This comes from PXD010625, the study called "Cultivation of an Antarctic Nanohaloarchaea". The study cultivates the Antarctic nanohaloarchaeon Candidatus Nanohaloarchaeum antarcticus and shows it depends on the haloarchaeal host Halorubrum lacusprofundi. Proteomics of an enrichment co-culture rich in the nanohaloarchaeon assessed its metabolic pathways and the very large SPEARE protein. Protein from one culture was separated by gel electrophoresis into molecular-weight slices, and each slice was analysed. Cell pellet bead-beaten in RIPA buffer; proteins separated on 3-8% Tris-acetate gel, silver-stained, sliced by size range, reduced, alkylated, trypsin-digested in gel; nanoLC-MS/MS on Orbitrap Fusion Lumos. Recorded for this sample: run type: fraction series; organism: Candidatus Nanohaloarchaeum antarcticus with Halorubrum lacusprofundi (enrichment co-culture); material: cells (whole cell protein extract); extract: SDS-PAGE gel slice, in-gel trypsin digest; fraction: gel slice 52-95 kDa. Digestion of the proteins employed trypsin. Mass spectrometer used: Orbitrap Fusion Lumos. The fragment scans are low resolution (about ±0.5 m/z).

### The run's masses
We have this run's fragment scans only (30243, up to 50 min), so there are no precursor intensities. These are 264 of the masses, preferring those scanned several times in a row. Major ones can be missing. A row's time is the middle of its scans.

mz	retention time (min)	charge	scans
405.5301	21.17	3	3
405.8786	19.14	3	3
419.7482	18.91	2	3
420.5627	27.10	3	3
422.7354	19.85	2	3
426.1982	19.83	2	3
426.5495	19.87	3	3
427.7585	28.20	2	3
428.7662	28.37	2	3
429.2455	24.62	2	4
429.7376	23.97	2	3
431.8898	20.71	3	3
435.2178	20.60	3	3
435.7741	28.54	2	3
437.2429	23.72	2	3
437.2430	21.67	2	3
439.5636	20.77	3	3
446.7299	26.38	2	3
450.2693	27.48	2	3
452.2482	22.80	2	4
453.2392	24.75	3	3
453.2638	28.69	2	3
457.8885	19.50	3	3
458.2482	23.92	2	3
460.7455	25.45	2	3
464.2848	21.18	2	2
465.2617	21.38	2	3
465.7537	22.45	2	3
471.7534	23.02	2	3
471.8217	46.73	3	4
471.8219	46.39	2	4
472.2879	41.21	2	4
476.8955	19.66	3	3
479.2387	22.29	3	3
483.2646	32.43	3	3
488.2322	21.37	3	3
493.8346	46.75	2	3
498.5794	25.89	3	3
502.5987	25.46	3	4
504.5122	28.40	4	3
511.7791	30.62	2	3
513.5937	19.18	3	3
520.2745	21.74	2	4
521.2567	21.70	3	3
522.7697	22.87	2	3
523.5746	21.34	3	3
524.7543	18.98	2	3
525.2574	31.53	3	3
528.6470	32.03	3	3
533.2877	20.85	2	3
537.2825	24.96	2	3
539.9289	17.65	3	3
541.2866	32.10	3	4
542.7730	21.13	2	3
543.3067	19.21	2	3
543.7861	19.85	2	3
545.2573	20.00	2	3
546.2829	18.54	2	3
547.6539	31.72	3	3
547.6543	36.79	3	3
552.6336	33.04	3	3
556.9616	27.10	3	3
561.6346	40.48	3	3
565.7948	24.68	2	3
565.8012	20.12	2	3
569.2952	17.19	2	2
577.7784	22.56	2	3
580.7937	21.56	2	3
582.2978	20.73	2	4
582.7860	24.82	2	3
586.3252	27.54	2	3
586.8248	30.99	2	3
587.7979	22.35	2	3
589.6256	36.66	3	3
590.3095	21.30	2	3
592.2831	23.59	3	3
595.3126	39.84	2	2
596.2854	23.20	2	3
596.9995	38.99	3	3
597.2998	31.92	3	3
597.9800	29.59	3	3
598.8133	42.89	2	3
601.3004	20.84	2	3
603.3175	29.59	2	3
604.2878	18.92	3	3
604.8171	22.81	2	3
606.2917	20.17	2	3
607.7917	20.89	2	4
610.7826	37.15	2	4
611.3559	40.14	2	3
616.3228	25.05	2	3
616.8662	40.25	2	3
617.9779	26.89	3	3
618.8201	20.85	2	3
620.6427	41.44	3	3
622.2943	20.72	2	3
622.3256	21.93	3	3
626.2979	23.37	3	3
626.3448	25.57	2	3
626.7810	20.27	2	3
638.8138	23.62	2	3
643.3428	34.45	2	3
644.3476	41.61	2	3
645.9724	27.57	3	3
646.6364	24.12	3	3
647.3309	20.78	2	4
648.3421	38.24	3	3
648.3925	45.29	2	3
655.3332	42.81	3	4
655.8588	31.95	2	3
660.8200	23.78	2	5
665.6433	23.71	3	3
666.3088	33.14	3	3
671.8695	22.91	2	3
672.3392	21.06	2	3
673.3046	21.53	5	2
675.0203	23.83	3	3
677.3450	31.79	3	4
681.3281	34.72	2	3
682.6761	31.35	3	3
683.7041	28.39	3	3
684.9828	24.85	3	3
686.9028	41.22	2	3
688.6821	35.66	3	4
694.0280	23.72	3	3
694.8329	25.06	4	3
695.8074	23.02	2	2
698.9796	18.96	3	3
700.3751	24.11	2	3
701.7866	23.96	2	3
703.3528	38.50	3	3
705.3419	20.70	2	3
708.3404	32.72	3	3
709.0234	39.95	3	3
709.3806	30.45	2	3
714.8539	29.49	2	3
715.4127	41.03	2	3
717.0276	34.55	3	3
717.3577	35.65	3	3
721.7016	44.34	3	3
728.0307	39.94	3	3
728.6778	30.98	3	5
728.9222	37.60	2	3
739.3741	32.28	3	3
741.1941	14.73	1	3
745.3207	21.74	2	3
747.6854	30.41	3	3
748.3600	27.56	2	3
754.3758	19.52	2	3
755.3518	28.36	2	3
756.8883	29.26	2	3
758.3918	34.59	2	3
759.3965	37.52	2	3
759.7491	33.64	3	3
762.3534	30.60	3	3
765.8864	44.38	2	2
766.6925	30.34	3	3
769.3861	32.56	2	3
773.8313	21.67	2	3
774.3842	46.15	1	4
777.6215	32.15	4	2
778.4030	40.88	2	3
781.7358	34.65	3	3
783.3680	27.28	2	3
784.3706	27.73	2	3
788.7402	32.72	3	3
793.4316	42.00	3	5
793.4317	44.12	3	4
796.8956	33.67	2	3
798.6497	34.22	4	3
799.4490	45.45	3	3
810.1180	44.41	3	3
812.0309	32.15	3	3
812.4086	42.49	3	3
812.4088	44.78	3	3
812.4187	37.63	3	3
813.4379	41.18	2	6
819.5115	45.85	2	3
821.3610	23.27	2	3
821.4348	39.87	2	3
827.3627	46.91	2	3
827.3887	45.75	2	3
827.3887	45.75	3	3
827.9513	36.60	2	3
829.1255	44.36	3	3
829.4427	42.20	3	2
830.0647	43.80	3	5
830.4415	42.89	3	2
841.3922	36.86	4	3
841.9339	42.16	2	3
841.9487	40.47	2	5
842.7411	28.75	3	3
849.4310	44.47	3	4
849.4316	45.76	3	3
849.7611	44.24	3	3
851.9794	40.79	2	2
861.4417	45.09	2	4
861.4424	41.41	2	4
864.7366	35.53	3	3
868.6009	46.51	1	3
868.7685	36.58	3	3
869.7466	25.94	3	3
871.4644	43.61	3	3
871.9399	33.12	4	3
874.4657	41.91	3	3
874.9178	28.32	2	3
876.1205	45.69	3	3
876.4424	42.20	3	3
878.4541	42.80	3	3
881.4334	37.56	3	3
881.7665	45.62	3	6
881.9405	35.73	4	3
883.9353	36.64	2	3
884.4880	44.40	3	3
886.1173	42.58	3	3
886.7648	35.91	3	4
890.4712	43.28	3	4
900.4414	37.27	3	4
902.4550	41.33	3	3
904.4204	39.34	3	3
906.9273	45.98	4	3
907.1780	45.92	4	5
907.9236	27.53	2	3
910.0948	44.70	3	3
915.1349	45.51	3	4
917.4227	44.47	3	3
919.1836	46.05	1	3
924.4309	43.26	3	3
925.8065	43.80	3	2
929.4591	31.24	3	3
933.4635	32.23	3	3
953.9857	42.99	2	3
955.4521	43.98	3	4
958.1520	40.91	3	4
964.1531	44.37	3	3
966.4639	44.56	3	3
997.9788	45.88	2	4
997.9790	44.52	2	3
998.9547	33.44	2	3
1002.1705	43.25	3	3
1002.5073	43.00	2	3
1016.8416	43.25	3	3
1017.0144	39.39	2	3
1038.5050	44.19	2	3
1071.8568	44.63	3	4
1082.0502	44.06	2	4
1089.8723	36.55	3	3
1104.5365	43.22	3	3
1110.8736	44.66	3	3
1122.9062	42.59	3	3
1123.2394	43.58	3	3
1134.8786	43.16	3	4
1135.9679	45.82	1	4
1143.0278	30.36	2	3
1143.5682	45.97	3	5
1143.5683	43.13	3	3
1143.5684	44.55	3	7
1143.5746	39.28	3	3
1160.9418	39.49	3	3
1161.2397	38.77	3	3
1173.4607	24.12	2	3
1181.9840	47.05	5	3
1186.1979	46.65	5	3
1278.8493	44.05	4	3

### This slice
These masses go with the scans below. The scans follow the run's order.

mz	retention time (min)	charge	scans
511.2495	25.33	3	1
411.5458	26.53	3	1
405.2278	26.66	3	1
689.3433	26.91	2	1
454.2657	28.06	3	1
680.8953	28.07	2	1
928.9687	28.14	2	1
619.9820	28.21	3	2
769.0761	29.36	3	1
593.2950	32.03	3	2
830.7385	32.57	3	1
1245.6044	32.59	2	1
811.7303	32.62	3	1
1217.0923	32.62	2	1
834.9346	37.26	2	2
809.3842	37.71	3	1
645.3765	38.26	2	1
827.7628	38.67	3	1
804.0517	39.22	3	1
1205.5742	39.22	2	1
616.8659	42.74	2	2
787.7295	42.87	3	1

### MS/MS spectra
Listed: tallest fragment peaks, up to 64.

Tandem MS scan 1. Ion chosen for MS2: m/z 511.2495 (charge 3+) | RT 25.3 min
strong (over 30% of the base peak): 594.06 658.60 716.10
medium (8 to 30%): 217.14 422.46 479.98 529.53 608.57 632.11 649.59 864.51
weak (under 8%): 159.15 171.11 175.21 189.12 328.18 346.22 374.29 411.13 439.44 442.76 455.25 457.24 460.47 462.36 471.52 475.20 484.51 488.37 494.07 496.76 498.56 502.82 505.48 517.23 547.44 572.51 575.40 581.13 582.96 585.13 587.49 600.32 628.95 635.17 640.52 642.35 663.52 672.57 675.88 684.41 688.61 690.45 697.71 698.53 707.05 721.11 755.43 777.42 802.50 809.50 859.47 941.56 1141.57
Fragment annotation: 374.29 is y3, 422.46 is y7^2+, 479.98 is y8^2+, 529.53 is y9^2+, 594.06 is y10^2+, 658.60 is y11^2+, 716.10 is y12^2+, 217.14 is b2, 346.22 is b3, 642.35 is y5-NH3, 941.56 is y8-NH3, 649.59 is y11-H2O^2+, 189.12 is a2, 505.48 is parent-H2O^3+
Shortlist:
1. TDEEVDAIREAQR (99%)

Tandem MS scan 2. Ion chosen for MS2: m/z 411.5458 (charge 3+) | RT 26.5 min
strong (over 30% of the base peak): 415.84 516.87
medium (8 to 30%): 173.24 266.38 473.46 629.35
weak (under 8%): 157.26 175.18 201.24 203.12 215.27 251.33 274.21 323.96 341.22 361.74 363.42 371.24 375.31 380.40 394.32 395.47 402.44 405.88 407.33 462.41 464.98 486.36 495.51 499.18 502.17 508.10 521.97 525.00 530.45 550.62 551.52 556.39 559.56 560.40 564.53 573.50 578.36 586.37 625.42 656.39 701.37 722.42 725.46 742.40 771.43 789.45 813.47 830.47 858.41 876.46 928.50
Fragment annotation: 175.18 is y1, 375.31 is y3, 266.38 is y4^2+, 380.40 is y6^2+, 830.47 is y7, 415.84 is y7^2+, 473.46 is y8^2+, 516.87 is y9^2+, 573.50 is y10^2+, 201.24 is b2, 858.41 is b8, 629.35 is y5-NH3, 813.47 is y7-NH3, 564.53 is y10-H2O^2+, 173.24 is a2
Shortlist:
1. SLSDAIDRAER (99%)

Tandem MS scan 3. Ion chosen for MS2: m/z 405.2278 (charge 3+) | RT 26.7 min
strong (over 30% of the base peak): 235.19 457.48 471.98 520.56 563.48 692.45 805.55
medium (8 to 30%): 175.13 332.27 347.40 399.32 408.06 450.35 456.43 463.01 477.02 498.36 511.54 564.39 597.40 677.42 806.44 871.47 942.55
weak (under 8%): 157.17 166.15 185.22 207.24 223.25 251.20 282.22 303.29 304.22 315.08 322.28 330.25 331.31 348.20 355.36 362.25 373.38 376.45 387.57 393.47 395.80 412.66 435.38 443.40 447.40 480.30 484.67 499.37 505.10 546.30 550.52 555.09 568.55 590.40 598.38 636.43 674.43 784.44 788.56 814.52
Fragment annotation: 303.29 is y2, 450.35 is y3, 563.48 is y4, 282.22 is y4^2+, 692.45 is y5, 805.55 is y6, 942.55 is y7, 471.98 is y7^2+, 520.56 is y8^2+, 175.13 is b2, 456.43 is b8^2+, 674.43 is y5-H2O, 788.56 is y6-NH3, 463.01 is y7-H2O^2+, 511.54 is y8-H2O^2+, 157.17 is b2-H2O, 399.32 is parent-H2O^3+, 564.39 is y4 iso1, 806.44 is y6 iso1
Shortlist:
1. SSPHLEIFRK (98%)

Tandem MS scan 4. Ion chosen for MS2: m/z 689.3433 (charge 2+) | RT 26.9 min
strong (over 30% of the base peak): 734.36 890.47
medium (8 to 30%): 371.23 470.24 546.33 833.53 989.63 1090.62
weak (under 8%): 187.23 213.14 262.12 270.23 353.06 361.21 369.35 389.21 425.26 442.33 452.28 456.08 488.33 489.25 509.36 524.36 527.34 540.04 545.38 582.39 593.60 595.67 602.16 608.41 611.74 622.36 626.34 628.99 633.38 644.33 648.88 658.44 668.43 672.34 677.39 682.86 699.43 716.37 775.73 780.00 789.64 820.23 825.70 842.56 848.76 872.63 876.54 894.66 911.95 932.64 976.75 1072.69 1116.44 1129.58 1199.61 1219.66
Fragment annotation: 262.12 is y2, 546.33 is y5, 677.39 is y6, 734.36 is y7, 833.53 is y8, 890.47 is y9, 989.63 is y10, 1090.62 is y11, 1219.66 is y12, 389.21 is b4, 488.33 is b5, 545.38 is b6, 644.33 is b7, 1116.44 is b12, 716.37 is y7-H2O, 270.23 is b3-H2O, 371.23 is b4-H2O, 470.24 is b5-H2O, 527.34 is b6-H2O, 626.34 is b7-H2O
Shortlist:
1. GTETVGVGMGQVSR (99%)

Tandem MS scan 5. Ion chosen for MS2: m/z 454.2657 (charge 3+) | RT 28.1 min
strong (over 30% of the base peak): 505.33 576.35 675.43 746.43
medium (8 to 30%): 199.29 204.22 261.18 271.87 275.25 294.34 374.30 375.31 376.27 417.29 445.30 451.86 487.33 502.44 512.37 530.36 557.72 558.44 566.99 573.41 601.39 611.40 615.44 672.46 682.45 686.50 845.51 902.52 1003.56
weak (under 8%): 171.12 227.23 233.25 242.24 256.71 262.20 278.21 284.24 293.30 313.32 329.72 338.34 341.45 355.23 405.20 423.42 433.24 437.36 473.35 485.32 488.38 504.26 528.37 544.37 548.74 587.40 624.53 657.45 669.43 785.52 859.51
Fragment annotation: 204.22 is y2, 275.25 is y3, 376.27 is y4, 505.33 is y5, 576.35 is y6, 675.43 is y7, 338.34 is y7^2+, 746.43 is y8, 859.51 is y9, 624.53 is y12^2+, 242.24 is b2, 502.44 is b4, 615.44 is b5, 686.50 is b6, 785.52 is b7, 487.33 is y5-H2O, 657.45 is y7-H2O, 485.32 is b4-NH3, 669.43 is b6-NH3, 587.40 is a5
Shortlist:
1. IKPYIAVAETAGK (99%)

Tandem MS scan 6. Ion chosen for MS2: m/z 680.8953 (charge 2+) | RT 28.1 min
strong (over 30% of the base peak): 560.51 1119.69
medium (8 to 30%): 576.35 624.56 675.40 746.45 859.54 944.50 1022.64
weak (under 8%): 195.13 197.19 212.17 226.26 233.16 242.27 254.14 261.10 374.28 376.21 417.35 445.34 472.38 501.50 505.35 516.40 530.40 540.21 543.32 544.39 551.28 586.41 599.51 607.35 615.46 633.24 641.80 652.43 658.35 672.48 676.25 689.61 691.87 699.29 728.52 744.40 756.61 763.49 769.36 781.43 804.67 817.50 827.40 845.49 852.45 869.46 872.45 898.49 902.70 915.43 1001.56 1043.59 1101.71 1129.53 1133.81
The same neutral mass as scan 5, at another charge and at about the same time. Shared peaks include scan 5's b5, y4, y5, y6, y7, y8, y9 and y12^2+.
Fragment annotation: 376.21 is y4, 505.35 is y5, 576.35 is y6, 675.40 is y7, 746.45 is y8, 859.54 is y9, 1022.64 is y10, 1119.69 is y11, 560.51 is y11^2+, 624.56 is y12^2+, 242.27 is b2, 615.46 is b5, 1101.71 is y11-H2O, 676.25 is y7 iso1
Shortlist:
1. IKPYIAVAETAGK (99%)

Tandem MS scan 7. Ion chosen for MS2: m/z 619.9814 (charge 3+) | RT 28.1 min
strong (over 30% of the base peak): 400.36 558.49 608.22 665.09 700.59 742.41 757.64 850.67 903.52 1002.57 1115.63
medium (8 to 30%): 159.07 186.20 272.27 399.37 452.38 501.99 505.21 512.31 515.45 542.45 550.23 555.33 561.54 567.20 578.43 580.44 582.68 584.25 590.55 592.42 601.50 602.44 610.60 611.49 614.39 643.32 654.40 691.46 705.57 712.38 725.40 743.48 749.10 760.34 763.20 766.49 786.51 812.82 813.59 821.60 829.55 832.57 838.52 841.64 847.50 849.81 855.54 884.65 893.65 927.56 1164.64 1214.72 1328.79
Fragment annotation: 400.36 is y3, 515.45 is y4, 614.39 is y5, 743.48 is y6, 903.52 is y7, 452.38 is y7^2+, 1002.57 is y8, 501.99 is y8^2+, 1115.63 is y9, 558.49 is y9^2+, 1214.72 is y10, 608.22 is y10^2+, 1328.79 is y11, 665.09 is y11^2+, 700.59 is y12^2+, 757.64 is y13^2+, 821.60 is y14^2+, 567.20 is y15^3+, 893.65 is y16^2+, 159.07 is b2, 643.32 is b7, 742.41 is b8, 855.54 is b9, 691.46 is y12-H2O^2+, 884.65 is y16-H2O^2+, 512.31 is b6-NH3, 725.40 is b8-NH3 or y6-H2O
Shortlist:
1. ASGQNANVIVC[Carbamidomethyl]EVDPRK via the M+1 peak (99%)

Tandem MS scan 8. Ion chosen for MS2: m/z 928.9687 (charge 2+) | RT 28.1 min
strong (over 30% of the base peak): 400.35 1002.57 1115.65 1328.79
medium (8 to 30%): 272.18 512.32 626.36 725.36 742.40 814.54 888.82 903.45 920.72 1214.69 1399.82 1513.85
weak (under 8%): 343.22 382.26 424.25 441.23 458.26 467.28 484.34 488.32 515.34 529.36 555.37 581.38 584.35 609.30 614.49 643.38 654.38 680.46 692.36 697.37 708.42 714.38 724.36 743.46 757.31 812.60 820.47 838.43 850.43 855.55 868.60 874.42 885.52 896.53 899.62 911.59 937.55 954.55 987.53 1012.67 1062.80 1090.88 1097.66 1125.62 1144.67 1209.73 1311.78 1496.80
Fragment annotation: 400.35 is y3, 515.34 is y4, 614.49 is y5, 743.46 is y6, 903.45 is y7, 1002.57 is y8, 1115.65 is y9, 1214.69 is y10, 1328.79 is y11, 1399.82 is y12, 1513.85 is y13, 458.26 is b5, 529.36 is b6, 643.38 is b7, 742.40 is b8, 855.55 is b9, 954.55 is b10, 382.26 is y3-H2O, 885.52 is y7-H2O, 1311.78 is y11-NH3, 1496.80 is y13-NH3, 441.23 is b5-NH3, 512.32 is b6-NH3, 626.36 is b7-NH3, 724.36 is b8-H2O, 725.36 is b8-NH3, 838.43 is b9-NH3, 937.55 is b10-NH3, 714.38 is a8
Shortlist:
1. ASGQNANVIVC[Carbamidomethyl]EVDPRK (99%)

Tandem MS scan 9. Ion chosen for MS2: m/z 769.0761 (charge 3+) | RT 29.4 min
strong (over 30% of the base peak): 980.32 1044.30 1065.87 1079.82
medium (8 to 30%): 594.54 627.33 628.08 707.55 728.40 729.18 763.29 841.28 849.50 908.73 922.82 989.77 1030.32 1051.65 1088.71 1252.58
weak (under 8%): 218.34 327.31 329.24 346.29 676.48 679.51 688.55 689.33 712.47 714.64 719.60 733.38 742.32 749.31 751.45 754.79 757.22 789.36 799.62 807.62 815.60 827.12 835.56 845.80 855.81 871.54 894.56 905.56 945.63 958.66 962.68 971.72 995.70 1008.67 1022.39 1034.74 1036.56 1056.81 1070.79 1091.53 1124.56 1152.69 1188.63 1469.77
Fragment annotation: 218.34 is y2, 346.29 is y3, 849.50 is y8, 627.33 is y11^2+, 1469.77 is y13, 799.62 is y14^2+, 905.56 is y16^2+, 989.77 is y18^2+, 327.31 is b3, 594.54 is b6, 707.55 is b7, 835.56 is b8, 1051.65 is b10, 728.40 is b13^2+, 841.28 is b16^2+, 922.82 is b17^2+, 980.32 is b18^2+, 1044.30 is b19^2+, 1079.82 is b20^2+, 329.24 is y3-NH3, 679.51 is a7, 807.62 is a8, 908.73 is a9
Shortlist:
1. GLRPAVIQTDTFRPGAYDQAK via the M+1 peak (99%)

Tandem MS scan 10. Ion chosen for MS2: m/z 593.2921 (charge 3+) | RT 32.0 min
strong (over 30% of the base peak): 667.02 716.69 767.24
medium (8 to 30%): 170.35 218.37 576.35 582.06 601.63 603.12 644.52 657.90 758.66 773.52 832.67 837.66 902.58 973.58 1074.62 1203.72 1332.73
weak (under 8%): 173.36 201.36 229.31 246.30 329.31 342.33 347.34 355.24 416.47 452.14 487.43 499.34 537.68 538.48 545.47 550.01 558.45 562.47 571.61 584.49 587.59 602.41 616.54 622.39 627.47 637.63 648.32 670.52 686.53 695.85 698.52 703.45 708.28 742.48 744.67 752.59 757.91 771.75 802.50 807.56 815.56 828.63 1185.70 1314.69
Fragment annotation: 416.47 is y3, 545.47 is y4, 644.52 is y5, 773.52 is y6, 902.58 is y7, 973.58 is y8, 487.43 is y8^2+, 1074.62 is y9, 1203.72 is y10, 1332.73 is y11, 667.02 is y11^2+, 716.69 is y12^2+, 767.24 is y13^2+, 832.67 is y14^2+, 246.30 is b2, 347.34 is b3, 627.47 is y5-NH3, 1185.70 is y10-H2O, 1314.69 is y11-H2O, 657.90 is y11-H2O^2+
Shortlist:
1. NMTVEETAEEVERIK (99%)

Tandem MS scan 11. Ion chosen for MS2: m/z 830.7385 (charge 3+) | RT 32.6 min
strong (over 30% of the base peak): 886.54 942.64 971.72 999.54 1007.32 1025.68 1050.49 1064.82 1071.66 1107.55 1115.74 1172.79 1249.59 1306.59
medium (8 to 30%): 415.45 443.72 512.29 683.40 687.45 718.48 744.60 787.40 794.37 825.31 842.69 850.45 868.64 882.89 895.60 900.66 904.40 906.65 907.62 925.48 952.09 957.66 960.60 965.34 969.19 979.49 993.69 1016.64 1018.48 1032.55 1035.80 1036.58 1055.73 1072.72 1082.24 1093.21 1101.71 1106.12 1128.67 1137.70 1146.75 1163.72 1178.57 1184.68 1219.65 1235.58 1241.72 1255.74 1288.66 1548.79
Fragment annotation: -
Shortlist: unknown

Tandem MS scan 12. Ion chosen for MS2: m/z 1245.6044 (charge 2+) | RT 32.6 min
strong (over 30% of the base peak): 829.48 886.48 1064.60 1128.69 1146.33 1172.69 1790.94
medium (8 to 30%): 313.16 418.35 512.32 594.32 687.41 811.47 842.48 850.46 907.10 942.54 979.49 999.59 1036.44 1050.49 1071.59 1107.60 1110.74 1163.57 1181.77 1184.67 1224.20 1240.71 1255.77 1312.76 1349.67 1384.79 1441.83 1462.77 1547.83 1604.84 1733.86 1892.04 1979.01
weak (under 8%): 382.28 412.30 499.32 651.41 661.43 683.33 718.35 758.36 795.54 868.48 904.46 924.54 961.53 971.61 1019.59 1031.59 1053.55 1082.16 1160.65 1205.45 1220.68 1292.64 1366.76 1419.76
Fragment annotation: 418.35 is y4, 661.43 is y6, 829.48 is y8, 942.54 is y9, 1071.59 is y10, 1184.67 is y11, 1255.77 is y12, 1441.83 is y13, 1604.84 is y14, 1733.86 is y15, 1790.94 is y16, 1892.04 is y17, 1979.01 is y18, 1146.33 is y22^2+, 1181.77 is y23^2+, 512.32 is b7, 886.48 is b11, 1419.76 is b15, 811.47 is y8-H2O, 924.54 is y9-H2O, 1053.55 is y10-H2O, 1172.69 is y23-H2O^2+, 683.33 is b9-NH3, 868.48 is b11-H2O, 1031.59 is b12-H2O
Shortlist:
1. GAAPSGASTGEYE[Carbamidomethyl]AIELPANESIAK (60%)
2. GAAPSGASTGEYEAIE[Carbamidomethyl]LPANESIAK (5%)

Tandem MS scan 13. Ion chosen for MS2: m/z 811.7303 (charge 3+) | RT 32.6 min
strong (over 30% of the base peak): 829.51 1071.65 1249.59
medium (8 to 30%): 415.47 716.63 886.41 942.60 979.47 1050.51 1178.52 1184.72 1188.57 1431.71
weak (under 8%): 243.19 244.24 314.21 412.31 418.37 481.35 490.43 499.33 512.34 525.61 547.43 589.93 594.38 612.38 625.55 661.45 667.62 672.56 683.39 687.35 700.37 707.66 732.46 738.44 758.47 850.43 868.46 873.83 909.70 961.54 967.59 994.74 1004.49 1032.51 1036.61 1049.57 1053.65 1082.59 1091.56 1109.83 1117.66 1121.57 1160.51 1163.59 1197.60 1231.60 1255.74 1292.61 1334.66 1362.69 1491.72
Fragment annotation: 418.37 is y4, 547.43 is y5, 661.45 is y6, 732.46 is y7, 829.51 is y8, 415.47 is y8^2+, 942.60 is y9, 1071.65 is y10, 1184.72 is y11, 1255.74 is y12, 961.54 is y18^2+, 1117.66 is y22^2+, 1188.57 is y24^2+, 512.34 is b7, 700.37 is b9, 886.41 is b11, 1049.57 is b12, 1178.52 is b13, 589.93 is b13^2+, 1249.59 is b14, 1362.69 is b15, 1491.72 is b16, 1053.65 is y10-H2O, 868.46 is b11-H2O, 1160.51 is b13-H2O, 1231.60 is b14-H2O
Shortlist:
1. GAAPSGASTGEYEAIELPANESIAK (99%)

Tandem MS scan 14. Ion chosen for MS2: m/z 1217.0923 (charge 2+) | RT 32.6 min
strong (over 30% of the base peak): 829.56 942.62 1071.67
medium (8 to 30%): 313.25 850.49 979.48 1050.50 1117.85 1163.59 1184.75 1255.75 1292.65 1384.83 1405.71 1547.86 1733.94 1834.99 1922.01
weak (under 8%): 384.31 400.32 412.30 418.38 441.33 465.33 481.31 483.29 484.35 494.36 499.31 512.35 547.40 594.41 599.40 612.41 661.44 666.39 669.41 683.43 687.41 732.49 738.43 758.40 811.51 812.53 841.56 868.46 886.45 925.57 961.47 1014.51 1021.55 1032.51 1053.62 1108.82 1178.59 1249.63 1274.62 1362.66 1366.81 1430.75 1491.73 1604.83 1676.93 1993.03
Same neutral mass as scan 13, at another charge and at about the same time. Shared peaks include that scan's y7, y8, y9, y10, y11, y12, y18^2+ and y22^2+.
Fragment annotation: 418.38 is y4, 547.40 is y5, 661.44 is y6, 732.49 is y7, 829.56 is y8, 942.62 is y9, 1071.67 is y10, 1184.75 is y11, 1255.75 is y12, 1384.83 is y13, 1547.86 is y14, 1676.93 is y15, 1733.94 is y16, 1834.99 is y17, 1922.01 is y18, 961.47 is y18^2+, 1993.03 is y19, 1117.85 is y22^2+, 384.31 is b5, 441.33 is b6, 512.35 is b7, 599.40 is b8, 886.45 is b11, 1178.59 is b13, 1249.63 is b14, 1362.66 is b15, 1491.73 is b16, 1604.83 is b17, 313.25 is y3-H2O, 400.32 is y4-H2O, 811.51 is y8-H2O, 812.53 is y8-NH3, 925.57 is y9-NH3, 1053.62 is y10-H2O, 1366.81 is y13-H2O, 494.36 is b7-H2O, 683.43 is b9-NH3, 868.46 is b11-H2O, 1032.51 is b12-NH3, 484.35 is a7, 1021.55 is a12
Shortlist:
1. GAAPSGASTGEYEAIELPANESIAK (99%)

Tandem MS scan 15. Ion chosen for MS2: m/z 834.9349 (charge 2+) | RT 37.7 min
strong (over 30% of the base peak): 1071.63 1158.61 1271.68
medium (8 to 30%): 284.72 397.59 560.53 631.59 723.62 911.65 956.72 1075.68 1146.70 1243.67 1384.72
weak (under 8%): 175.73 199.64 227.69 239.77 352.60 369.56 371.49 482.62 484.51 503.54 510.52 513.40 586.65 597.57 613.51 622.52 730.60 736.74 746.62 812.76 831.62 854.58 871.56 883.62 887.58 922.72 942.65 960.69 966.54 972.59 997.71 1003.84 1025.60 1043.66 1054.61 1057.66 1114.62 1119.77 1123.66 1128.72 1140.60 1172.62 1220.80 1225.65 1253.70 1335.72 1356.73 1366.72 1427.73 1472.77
Fragment annotation: 503.54 is y4, 560.53 is y5, 723.62 is y6, 854.58 is y7, 911.65 is y8, 1071.63 is y9, 1158.61 is y10, 1271.68 is y11, 1384.72 is y12, 397.59 is b4, 510.52 is b5, 597.57 is b6, 371.49 is y3-H2O, 1054.61 is y9-NH3, 1140.60 is y10-H2O, 1253.70 is y11-H2O, 1366.72 is y12-H2O, 369.56 is a4, 482.62 is a5
Shortlist:
1. GLILLSC[Carbamidomethyl]GMYGNTLR via the M+1 peak (99%)

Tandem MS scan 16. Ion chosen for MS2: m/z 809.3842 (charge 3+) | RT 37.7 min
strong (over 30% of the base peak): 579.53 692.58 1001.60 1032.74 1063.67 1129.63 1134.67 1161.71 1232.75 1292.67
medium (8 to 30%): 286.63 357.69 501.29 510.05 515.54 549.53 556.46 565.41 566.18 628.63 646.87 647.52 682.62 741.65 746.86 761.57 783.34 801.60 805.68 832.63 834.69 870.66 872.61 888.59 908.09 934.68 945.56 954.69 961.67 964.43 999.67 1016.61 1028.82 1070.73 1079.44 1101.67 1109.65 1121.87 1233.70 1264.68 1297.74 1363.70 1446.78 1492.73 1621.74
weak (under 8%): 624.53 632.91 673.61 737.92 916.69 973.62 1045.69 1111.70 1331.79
Fragment annotation: 579.53 is y5, 692.58 is y6, 805.68 is y7, 934.68 is y8, 1063.67 is y9, 1134.67 is y10, 1297.74 is y11, 1121.87 is y19^2+, 801.60 is b7, 872.61 is b8, 1001.60 is b9, 501.29 is b9^2+, 1129.63 is b10, 565.41 is b10^2+, 1292.67 is b11, 646.87 is b11^2+, 1363.70 is b12, 682.62 is b12^2+, 1492.73 is b13, 746.86 is b13^2+, 1621.74 is b14, 916.69 is y8-H2O, 1045.69 is y9-H2O, 1111.70 is b10-H2O, 556.46 is b10-H2O^2+, 673.61 is b12-H2O^2+, 737.92 is b13-H2O^2+, 973.62 is a9
Shortlist:
1. IATDRDEAEQYAEEILGM[Oxidation]DLK (99%)

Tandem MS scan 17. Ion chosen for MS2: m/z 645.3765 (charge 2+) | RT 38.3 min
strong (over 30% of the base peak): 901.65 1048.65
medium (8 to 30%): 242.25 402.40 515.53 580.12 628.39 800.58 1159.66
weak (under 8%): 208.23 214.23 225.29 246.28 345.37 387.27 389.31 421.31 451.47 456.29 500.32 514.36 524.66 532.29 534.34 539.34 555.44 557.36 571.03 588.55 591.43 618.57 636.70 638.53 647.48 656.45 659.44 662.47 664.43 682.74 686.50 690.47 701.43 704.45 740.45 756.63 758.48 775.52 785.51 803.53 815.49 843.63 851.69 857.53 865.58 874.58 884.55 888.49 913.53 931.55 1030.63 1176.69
Fragment annotation: 246.28 is y2, 402.40 is y4, 515.53 is y5, 628.39 is y6, 800.58 is y7, 901.65 is y8, 1048.65 is y9, 1176.69 is y10, 242.25 is b2, 389.31 is b3, 775.52 is b6, 1030.63 is y9-H2O, 1159.66 is y10-NH3, 580.12 is y10-H2O^2+, 225.29 is b2-NH3, 758.48 is b6-NH3, 636.70 is parent-H2O^2+
Shortlist:
1. LQFTD[Carbamidomethyl]ILGVVK (90%)

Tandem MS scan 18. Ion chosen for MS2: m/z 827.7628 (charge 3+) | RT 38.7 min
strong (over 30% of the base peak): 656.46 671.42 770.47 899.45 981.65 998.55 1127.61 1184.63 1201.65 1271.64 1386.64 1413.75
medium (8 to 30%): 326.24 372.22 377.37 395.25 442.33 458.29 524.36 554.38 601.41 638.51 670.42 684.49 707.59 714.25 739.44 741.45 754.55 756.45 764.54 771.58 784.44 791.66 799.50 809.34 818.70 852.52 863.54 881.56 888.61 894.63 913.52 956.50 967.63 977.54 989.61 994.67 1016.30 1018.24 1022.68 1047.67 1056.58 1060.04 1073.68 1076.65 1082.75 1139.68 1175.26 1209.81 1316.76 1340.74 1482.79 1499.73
Fragment annotation: 395.25 is y3, 524.36 is y4, 671.42 is y5, 770.47 is y6, 899.45 is y7, 998.55 is y8, 1127.61 is y9, 1184.63 is y10, 1271.64 is y11, 1386.64 is y12, 1499.73 is y13, 756.45 is y20^3+, 442.33 is b4, 656.46 is b6, 852.52 is b8, 981.65 is b9, 1209.81 is b11, 1482.79 is b14, 791.66 is b15^2+, 326.24 is b3-NH3, 638.51 is b6-H2O, 1076.65 is b10-H2O, 771.58 is y6 iso1
Shortlist:
1. TLKVTLPVELDSGEVEVFEGYR via the M+1 peak (90%)

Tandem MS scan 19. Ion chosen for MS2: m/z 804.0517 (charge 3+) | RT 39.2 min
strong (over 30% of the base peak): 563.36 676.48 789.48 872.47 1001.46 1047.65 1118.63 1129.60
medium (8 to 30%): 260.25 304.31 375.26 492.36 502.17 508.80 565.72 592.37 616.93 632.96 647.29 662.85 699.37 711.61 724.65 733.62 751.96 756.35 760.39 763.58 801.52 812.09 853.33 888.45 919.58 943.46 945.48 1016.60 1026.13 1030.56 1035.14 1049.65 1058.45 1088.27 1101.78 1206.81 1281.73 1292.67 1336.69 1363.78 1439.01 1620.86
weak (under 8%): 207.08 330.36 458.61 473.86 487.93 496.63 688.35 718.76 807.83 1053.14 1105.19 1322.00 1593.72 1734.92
Relative to scan 16, this peptide measures about 16.00 Da lighter. The peaks in common include that scan's b7, b8, b9, b10, b10^2+, b11, b11^2+ and b12. Shifted by that mass: that scan's y5 to 563.36, y6 to 676.48, y7 to 789.48, y9 to 1047.65, y10 to 1118.63.
Fragment annotation: 260.25 is y2, 375.26 is y3, 563.36 is y5, 676.48 is y6, 789.48 is y7, 1047.65 is y9, 1118.63 is y10, 1281.73 is y11, 801.52 is b7, 872.47 is b8, 1001.46 is b9, 1129.60 is b10, 565.72 is b10^2+, 1292.67 is b11, 647.29 is b11^2+, 1363.78 is b12, 1734.92 is b15, 1030.56 is y9-NH3
Shortlist:
1. IATDRDEAEQYAEEILGMDLK (99%)

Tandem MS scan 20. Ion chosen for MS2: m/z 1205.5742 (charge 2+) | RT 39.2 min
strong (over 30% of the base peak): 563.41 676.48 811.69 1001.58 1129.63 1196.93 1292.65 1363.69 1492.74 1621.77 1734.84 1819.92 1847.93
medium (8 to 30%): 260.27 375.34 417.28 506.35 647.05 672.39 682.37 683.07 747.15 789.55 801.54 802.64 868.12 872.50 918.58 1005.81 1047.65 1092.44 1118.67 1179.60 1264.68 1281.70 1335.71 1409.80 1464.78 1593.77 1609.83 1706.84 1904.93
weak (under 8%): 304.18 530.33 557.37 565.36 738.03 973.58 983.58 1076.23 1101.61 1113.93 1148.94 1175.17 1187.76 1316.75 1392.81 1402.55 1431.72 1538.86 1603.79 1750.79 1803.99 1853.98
Same neutral mass as scan 19, in a different charge state and at about the same time. The peaks in common include scan 19's y2, y3, y5, y6, y7, y9, y10 and y11.
Fragment annotation: 260.27 is y2, 375.34 is y3, 506.35 is y4, 563.41 is y5, 676.48 is y6, 789.55 is y7, 918.58 is y8, 1047.65 is y9, 1118.67 is y10, 1281.70 is y11, 1409.80 is y12, 1538.86 is y13, 1609.83 is y14, 1853.98 is y16, 1005.81 is y17^2+, 1113.93 is y19^2+, 557.37 is b5, 672.39 is b6, 801.54 is b7, 872.50 is b8, 1001.58 is b9, 1129.63 is b10, 565.36 is b10^2+, 1292.65 is b11, 647.05 is b11^2+, 1363.69 is b12, 682.37 is b12^2+, 1492.74 is b13, 747.15 is b13^2+, 1621.77 is b14, 811.69 is b14^2+, 1734.84 is b15, 868.12 is b15^2+, 1847.93 is b16, 1904.93 is b17, 1076.23 is b19^2+, 1392.81 is y12-NH3, 983.58 is b9-H2O, 1603.79 is b14-H2O, 973.58 is a9, 1335.71 is a12, 1464.78 is a13, 1593.77 is a14, 1706.84 is a15, 1819.92 is a16, 1264.68 is y11-NH3 or a11, 1196.93 is parent-H2O^2+, 802.64 is b7 iso1
Shortlist:
1. IATDRDEAEQYAEEILGMDLK (99%)

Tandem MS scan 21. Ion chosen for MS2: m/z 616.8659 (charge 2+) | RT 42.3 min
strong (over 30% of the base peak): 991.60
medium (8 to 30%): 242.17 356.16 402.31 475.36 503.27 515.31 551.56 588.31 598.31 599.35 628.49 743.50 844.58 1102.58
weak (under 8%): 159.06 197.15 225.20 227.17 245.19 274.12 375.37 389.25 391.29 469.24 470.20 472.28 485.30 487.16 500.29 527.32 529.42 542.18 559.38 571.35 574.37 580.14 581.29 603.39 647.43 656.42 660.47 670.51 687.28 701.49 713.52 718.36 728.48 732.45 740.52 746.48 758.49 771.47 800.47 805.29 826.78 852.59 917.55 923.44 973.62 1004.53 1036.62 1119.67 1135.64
Against scan 17, this peptide measures about 57.02 Da lighter. The peaks in common include scan 17's b2, b3, y4, y5 and y6. Shifted by that mass: that scan's b6 to 718.36, y7 to 743.50, y8 to 844.58, y9 to 991.60, y10 to 1119.67.
Fragment annotation: 402.31 is y4, 515.31 is y5, 628.49 is y6, 743.50 is y7, 844.58 is y8, 991.60 is y9, 1119.67 is y10, 242.17 is b2, 389.25 is b3, 718.36 is b6, 973.62 is y9-H2O, 1102.58 is y10-NH3, 551.56 is y10-H2O^2+, 225.20 is b2-NH3, 472.28 is b4-H2O, 588.31 is b5-NH3
Shortlist:
1. LQFTDILGVVK (99%)

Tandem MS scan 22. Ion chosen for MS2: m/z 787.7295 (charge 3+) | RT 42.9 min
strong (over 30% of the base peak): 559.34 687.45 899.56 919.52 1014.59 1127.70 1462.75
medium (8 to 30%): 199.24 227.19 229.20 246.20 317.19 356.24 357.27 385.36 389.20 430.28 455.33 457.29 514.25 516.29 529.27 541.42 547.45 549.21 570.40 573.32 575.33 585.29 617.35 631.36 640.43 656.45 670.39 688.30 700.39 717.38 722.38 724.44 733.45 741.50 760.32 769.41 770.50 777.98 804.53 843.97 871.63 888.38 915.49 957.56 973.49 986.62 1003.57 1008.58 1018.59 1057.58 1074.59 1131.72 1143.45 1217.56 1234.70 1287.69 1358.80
Fragment annotation: 246.20 is y2, 317.19 is y3, 430.28 is y4, 559.34 is y5, 687.45 is y6, 899.56 is y8, 1014.59 is y9, 1127.70 is y10, 1287.69 is y11, 1358.80 is y12, 227.19 is b2, 356.24 is b3, 455.33 is b4, 570.40 is b5, 741.50 is b7, 1074.59 is b10, 1234.70 is b11, 1462.75 is b13, 229.20 is y2-NH3, 670.39 is y6-NH3, 724.44 is b7-NH3, 1057.58 is b10-NH3, 957.56 is b17-H2O^2+, 199.24 is a2, 1003.57 is b9 or y18^2+, 688.30 is y6 iso1
Shortlist:
1. ILEVDGNFDAC[Carbamidomethyl]LDIVQELAAR (99%)

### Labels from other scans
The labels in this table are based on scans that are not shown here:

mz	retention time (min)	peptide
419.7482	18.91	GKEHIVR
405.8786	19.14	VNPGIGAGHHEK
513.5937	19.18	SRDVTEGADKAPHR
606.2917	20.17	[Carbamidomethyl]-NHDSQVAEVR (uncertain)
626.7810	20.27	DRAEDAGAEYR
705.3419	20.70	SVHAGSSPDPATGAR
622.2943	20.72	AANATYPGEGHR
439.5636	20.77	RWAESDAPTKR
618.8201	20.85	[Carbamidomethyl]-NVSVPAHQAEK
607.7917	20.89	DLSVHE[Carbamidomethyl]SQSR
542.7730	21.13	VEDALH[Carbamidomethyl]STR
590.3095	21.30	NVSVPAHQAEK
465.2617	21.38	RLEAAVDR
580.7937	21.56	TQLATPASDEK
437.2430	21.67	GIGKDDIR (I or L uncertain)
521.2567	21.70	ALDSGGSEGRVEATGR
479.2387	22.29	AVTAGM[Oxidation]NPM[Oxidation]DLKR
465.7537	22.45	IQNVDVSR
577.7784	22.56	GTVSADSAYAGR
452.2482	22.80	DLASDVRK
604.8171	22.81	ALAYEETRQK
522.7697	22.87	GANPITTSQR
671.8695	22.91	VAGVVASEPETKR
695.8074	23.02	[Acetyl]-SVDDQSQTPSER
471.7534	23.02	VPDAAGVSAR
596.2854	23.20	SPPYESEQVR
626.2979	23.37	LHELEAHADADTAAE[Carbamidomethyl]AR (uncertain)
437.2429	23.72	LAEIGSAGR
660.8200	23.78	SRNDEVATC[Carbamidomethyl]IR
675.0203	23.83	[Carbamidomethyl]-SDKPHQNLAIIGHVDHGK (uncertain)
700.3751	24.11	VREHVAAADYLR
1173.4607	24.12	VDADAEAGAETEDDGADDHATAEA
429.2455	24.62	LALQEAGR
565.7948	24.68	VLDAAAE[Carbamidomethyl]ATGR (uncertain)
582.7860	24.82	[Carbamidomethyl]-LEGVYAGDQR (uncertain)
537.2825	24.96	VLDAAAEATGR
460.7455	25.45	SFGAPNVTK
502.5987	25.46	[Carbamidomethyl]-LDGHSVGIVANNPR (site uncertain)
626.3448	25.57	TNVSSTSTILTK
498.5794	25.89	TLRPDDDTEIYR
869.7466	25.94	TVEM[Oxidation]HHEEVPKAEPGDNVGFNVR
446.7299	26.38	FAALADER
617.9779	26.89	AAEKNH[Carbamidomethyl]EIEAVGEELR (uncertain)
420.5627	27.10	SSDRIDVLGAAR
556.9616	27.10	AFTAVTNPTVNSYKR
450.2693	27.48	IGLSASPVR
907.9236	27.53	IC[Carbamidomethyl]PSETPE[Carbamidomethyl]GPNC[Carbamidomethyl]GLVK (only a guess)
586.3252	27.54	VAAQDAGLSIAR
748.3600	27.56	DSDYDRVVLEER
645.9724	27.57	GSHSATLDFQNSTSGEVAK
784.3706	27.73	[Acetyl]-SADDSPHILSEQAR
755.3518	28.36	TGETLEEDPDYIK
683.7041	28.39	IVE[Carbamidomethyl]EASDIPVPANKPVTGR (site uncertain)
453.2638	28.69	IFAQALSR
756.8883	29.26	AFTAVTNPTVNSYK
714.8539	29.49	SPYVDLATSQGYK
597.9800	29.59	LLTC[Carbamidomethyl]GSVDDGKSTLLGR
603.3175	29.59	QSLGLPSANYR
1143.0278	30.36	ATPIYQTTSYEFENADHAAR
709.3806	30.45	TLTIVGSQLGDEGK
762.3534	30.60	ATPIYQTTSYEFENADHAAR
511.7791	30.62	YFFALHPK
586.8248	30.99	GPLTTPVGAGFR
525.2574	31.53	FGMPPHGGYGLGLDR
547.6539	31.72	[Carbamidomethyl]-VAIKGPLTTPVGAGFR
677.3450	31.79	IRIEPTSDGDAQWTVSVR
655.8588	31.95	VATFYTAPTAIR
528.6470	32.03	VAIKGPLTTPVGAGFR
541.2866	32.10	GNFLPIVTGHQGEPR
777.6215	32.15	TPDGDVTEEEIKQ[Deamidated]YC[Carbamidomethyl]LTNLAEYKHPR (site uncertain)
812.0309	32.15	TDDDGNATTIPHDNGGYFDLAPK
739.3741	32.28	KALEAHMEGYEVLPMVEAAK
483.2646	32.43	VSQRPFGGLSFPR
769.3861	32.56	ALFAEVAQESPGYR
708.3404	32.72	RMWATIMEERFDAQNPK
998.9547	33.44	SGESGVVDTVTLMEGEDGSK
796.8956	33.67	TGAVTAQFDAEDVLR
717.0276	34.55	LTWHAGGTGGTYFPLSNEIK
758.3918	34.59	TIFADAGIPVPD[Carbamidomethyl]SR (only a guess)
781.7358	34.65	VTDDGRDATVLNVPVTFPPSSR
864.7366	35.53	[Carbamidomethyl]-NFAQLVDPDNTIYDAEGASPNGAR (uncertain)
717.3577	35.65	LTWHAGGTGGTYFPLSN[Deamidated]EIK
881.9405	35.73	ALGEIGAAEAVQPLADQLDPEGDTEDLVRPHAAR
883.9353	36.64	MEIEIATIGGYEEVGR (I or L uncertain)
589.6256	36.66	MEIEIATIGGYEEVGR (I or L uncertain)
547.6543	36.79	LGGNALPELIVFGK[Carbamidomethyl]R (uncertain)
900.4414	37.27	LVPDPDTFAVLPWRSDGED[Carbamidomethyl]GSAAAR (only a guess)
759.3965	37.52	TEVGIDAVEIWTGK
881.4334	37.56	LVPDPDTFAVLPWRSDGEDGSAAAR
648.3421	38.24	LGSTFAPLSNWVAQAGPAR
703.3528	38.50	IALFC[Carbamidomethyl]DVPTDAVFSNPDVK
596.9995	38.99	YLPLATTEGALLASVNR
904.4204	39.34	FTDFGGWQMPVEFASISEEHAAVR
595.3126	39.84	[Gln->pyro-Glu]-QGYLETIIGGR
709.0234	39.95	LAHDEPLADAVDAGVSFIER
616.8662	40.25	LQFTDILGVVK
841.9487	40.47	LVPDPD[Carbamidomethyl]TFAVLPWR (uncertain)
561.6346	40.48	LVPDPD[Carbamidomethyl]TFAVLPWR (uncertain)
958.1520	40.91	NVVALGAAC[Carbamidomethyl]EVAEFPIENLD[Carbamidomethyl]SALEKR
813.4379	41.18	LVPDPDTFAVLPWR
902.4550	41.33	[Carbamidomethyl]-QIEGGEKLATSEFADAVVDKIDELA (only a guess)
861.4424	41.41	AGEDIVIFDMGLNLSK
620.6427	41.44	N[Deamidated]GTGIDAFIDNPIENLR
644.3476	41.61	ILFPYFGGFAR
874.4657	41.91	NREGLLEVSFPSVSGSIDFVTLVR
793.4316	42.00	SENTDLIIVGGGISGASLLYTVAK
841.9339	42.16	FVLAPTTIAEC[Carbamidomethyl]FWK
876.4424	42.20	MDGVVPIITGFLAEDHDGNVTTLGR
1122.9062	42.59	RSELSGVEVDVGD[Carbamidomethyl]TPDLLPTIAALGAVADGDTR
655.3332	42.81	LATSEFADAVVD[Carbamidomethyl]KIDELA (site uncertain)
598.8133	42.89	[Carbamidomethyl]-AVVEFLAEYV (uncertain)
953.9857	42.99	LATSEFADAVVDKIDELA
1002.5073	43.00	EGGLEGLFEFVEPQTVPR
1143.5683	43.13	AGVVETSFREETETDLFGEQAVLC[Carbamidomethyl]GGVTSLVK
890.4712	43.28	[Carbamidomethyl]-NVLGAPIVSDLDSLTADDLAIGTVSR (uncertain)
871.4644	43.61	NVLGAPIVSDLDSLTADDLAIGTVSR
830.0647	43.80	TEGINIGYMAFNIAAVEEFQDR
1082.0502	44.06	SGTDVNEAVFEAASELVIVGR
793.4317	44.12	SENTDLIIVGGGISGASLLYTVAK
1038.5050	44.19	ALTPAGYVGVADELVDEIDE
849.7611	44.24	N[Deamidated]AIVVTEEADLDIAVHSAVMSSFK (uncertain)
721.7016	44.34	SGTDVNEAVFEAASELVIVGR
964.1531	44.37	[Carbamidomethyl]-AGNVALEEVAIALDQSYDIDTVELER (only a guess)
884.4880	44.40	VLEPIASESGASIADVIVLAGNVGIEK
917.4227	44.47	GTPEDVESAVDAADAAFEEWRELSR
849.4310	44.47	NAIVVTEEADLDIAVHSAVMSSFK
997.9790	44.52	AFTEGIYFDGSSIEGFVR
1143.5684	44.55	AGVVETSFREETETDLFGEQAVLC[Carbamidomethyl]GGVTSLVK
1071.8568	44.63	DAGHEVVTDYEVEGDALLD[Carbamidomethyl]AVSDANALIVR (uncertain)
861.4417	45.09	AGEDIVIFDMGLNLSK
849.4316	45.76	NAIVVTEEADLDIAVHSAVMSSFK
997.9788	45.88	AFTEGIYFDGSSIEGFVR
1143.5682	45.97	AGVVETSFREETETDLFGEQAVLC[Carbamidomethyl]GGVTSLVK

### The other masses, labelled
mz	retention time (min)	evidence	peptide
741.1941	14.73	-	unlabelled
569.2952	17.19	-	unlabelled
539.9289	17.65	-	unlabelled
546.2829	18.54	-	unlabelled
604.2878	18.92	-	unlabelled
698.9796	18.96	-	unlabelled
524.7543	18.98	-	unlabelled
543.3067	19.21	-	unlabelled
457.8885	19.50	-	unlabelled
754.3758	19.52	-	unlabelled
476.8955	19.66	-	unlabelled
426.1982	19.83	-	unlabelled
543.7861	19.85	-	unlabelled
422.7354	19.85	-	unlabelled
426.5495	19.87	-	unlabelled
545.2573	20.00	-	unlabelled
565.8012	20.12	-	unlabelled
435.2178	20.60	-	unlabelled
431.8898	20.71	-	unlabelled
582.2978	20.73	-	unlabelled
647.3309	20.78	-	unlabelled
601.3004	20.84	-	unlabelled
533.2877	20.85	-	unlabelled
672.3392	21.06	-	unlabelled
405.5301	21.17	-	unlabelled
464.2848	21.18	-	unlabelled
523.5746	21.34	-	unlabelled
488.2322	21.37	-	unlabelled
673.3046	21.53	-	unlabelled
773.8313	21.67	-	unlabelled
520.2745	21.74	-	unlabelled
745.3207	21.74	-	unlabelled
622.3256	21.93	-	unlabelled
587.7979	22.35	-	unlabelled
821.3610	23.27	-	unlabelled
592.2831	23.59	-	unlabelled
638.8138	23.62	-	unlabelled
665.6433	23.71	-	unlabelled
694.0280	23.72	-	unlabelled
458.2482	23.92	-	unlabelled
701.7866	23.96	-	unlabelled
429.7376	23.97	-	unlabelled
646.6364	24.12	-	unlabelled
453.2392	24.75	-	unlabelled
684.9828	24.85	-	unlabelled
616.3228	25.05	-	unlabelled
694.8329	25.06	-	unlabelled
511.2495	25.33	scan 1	TDEEVDAIREAQR
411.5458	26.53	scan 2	SLSDAIDRAER
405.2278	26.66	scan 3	SSPHLEIFRK
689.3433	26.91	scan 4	GTETVGVGMGQVSR
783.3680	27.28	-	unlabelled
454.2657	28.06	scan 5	IKPYIAVAETAGK
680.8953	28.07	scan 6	IKPYIAVAETAGK
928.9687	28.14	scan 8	ASGQNANVIVC[Carbamidomethyl]EVDPRK
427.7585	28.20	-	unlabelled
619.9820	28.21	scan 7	ASGQNANVIVC[Carbamidomethyl]EVDPRK via the M+1 peak
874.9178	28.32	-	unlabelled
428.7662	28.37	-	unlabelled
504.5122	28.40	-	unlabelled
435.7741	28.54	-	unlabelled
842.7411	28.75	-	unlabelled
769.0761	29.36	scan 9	GLRPAVIQTDTFRPGAYDQAK via the M+1 peak
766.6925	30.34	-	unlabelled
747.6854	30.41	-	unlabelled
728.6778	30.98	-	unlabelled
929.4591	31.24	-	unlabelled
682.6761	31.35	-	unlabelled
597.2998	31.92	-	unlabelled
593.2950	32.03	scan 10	NMTVEETAEEVERIK
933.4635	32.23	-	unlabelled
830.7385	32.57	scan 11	unlabelled
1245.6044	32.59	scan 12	GAAPSGASTGEYE[Carbamidomethyl]AIELPANESIAK (uncertain)
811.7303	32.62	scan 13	GAAPSGASTGEYEAIELPANESIAK
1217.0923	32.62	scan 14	GAAPSGASTGEYEAIELPANESIAK
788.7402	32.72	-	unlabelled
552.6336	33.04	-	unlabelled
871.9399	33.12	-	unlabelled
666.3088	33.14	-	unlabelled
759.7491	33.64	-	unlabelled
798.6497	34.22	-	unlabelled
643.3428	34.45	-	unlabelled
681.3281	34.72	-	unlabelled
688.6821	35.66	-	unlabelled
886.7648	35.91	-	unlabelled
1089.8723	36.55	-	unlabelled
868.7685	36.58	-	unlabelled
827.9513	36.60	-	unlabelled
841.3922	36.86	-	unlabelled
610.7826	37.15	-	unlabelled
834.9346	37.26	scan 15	GLILLSC[Carbamidomethyl]GMYGNTLR via the M+1 peak
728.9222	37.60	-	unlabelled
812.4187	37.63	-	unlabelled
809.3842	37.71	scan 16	IATDRDEAEQYAEEILGM[Oxidation]DLK
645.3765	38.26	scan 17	LQFTD[Carbamidomethyl]ILGVVK
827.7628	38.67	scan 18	TLKVTLPVELDSGEVEVFEGYR via the M+1 peak
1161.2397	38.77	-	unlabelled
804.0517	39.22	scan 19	IATDRDEAEQYAEEILGMDLK
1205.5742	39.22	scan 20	IATDRDEAEQYAEEILGMDLK
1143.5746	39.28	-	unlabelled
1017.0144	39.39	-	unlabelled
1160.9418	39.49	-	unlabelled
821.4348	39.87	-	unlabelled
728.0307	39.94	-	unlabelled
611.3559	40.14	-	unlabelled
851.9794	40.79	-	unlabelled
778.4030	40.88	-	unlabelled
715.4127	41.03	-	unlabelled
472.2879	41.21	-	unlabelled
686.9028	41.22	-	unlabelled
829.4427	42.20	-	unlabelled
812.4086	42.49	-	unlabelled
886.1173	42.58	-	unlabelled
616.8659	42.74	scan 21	LQFTDILGVVK
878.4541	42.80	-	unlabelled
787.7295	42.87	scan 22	ILEVDGNFDAC[Carbamidomethyl]LDIVQELAAR
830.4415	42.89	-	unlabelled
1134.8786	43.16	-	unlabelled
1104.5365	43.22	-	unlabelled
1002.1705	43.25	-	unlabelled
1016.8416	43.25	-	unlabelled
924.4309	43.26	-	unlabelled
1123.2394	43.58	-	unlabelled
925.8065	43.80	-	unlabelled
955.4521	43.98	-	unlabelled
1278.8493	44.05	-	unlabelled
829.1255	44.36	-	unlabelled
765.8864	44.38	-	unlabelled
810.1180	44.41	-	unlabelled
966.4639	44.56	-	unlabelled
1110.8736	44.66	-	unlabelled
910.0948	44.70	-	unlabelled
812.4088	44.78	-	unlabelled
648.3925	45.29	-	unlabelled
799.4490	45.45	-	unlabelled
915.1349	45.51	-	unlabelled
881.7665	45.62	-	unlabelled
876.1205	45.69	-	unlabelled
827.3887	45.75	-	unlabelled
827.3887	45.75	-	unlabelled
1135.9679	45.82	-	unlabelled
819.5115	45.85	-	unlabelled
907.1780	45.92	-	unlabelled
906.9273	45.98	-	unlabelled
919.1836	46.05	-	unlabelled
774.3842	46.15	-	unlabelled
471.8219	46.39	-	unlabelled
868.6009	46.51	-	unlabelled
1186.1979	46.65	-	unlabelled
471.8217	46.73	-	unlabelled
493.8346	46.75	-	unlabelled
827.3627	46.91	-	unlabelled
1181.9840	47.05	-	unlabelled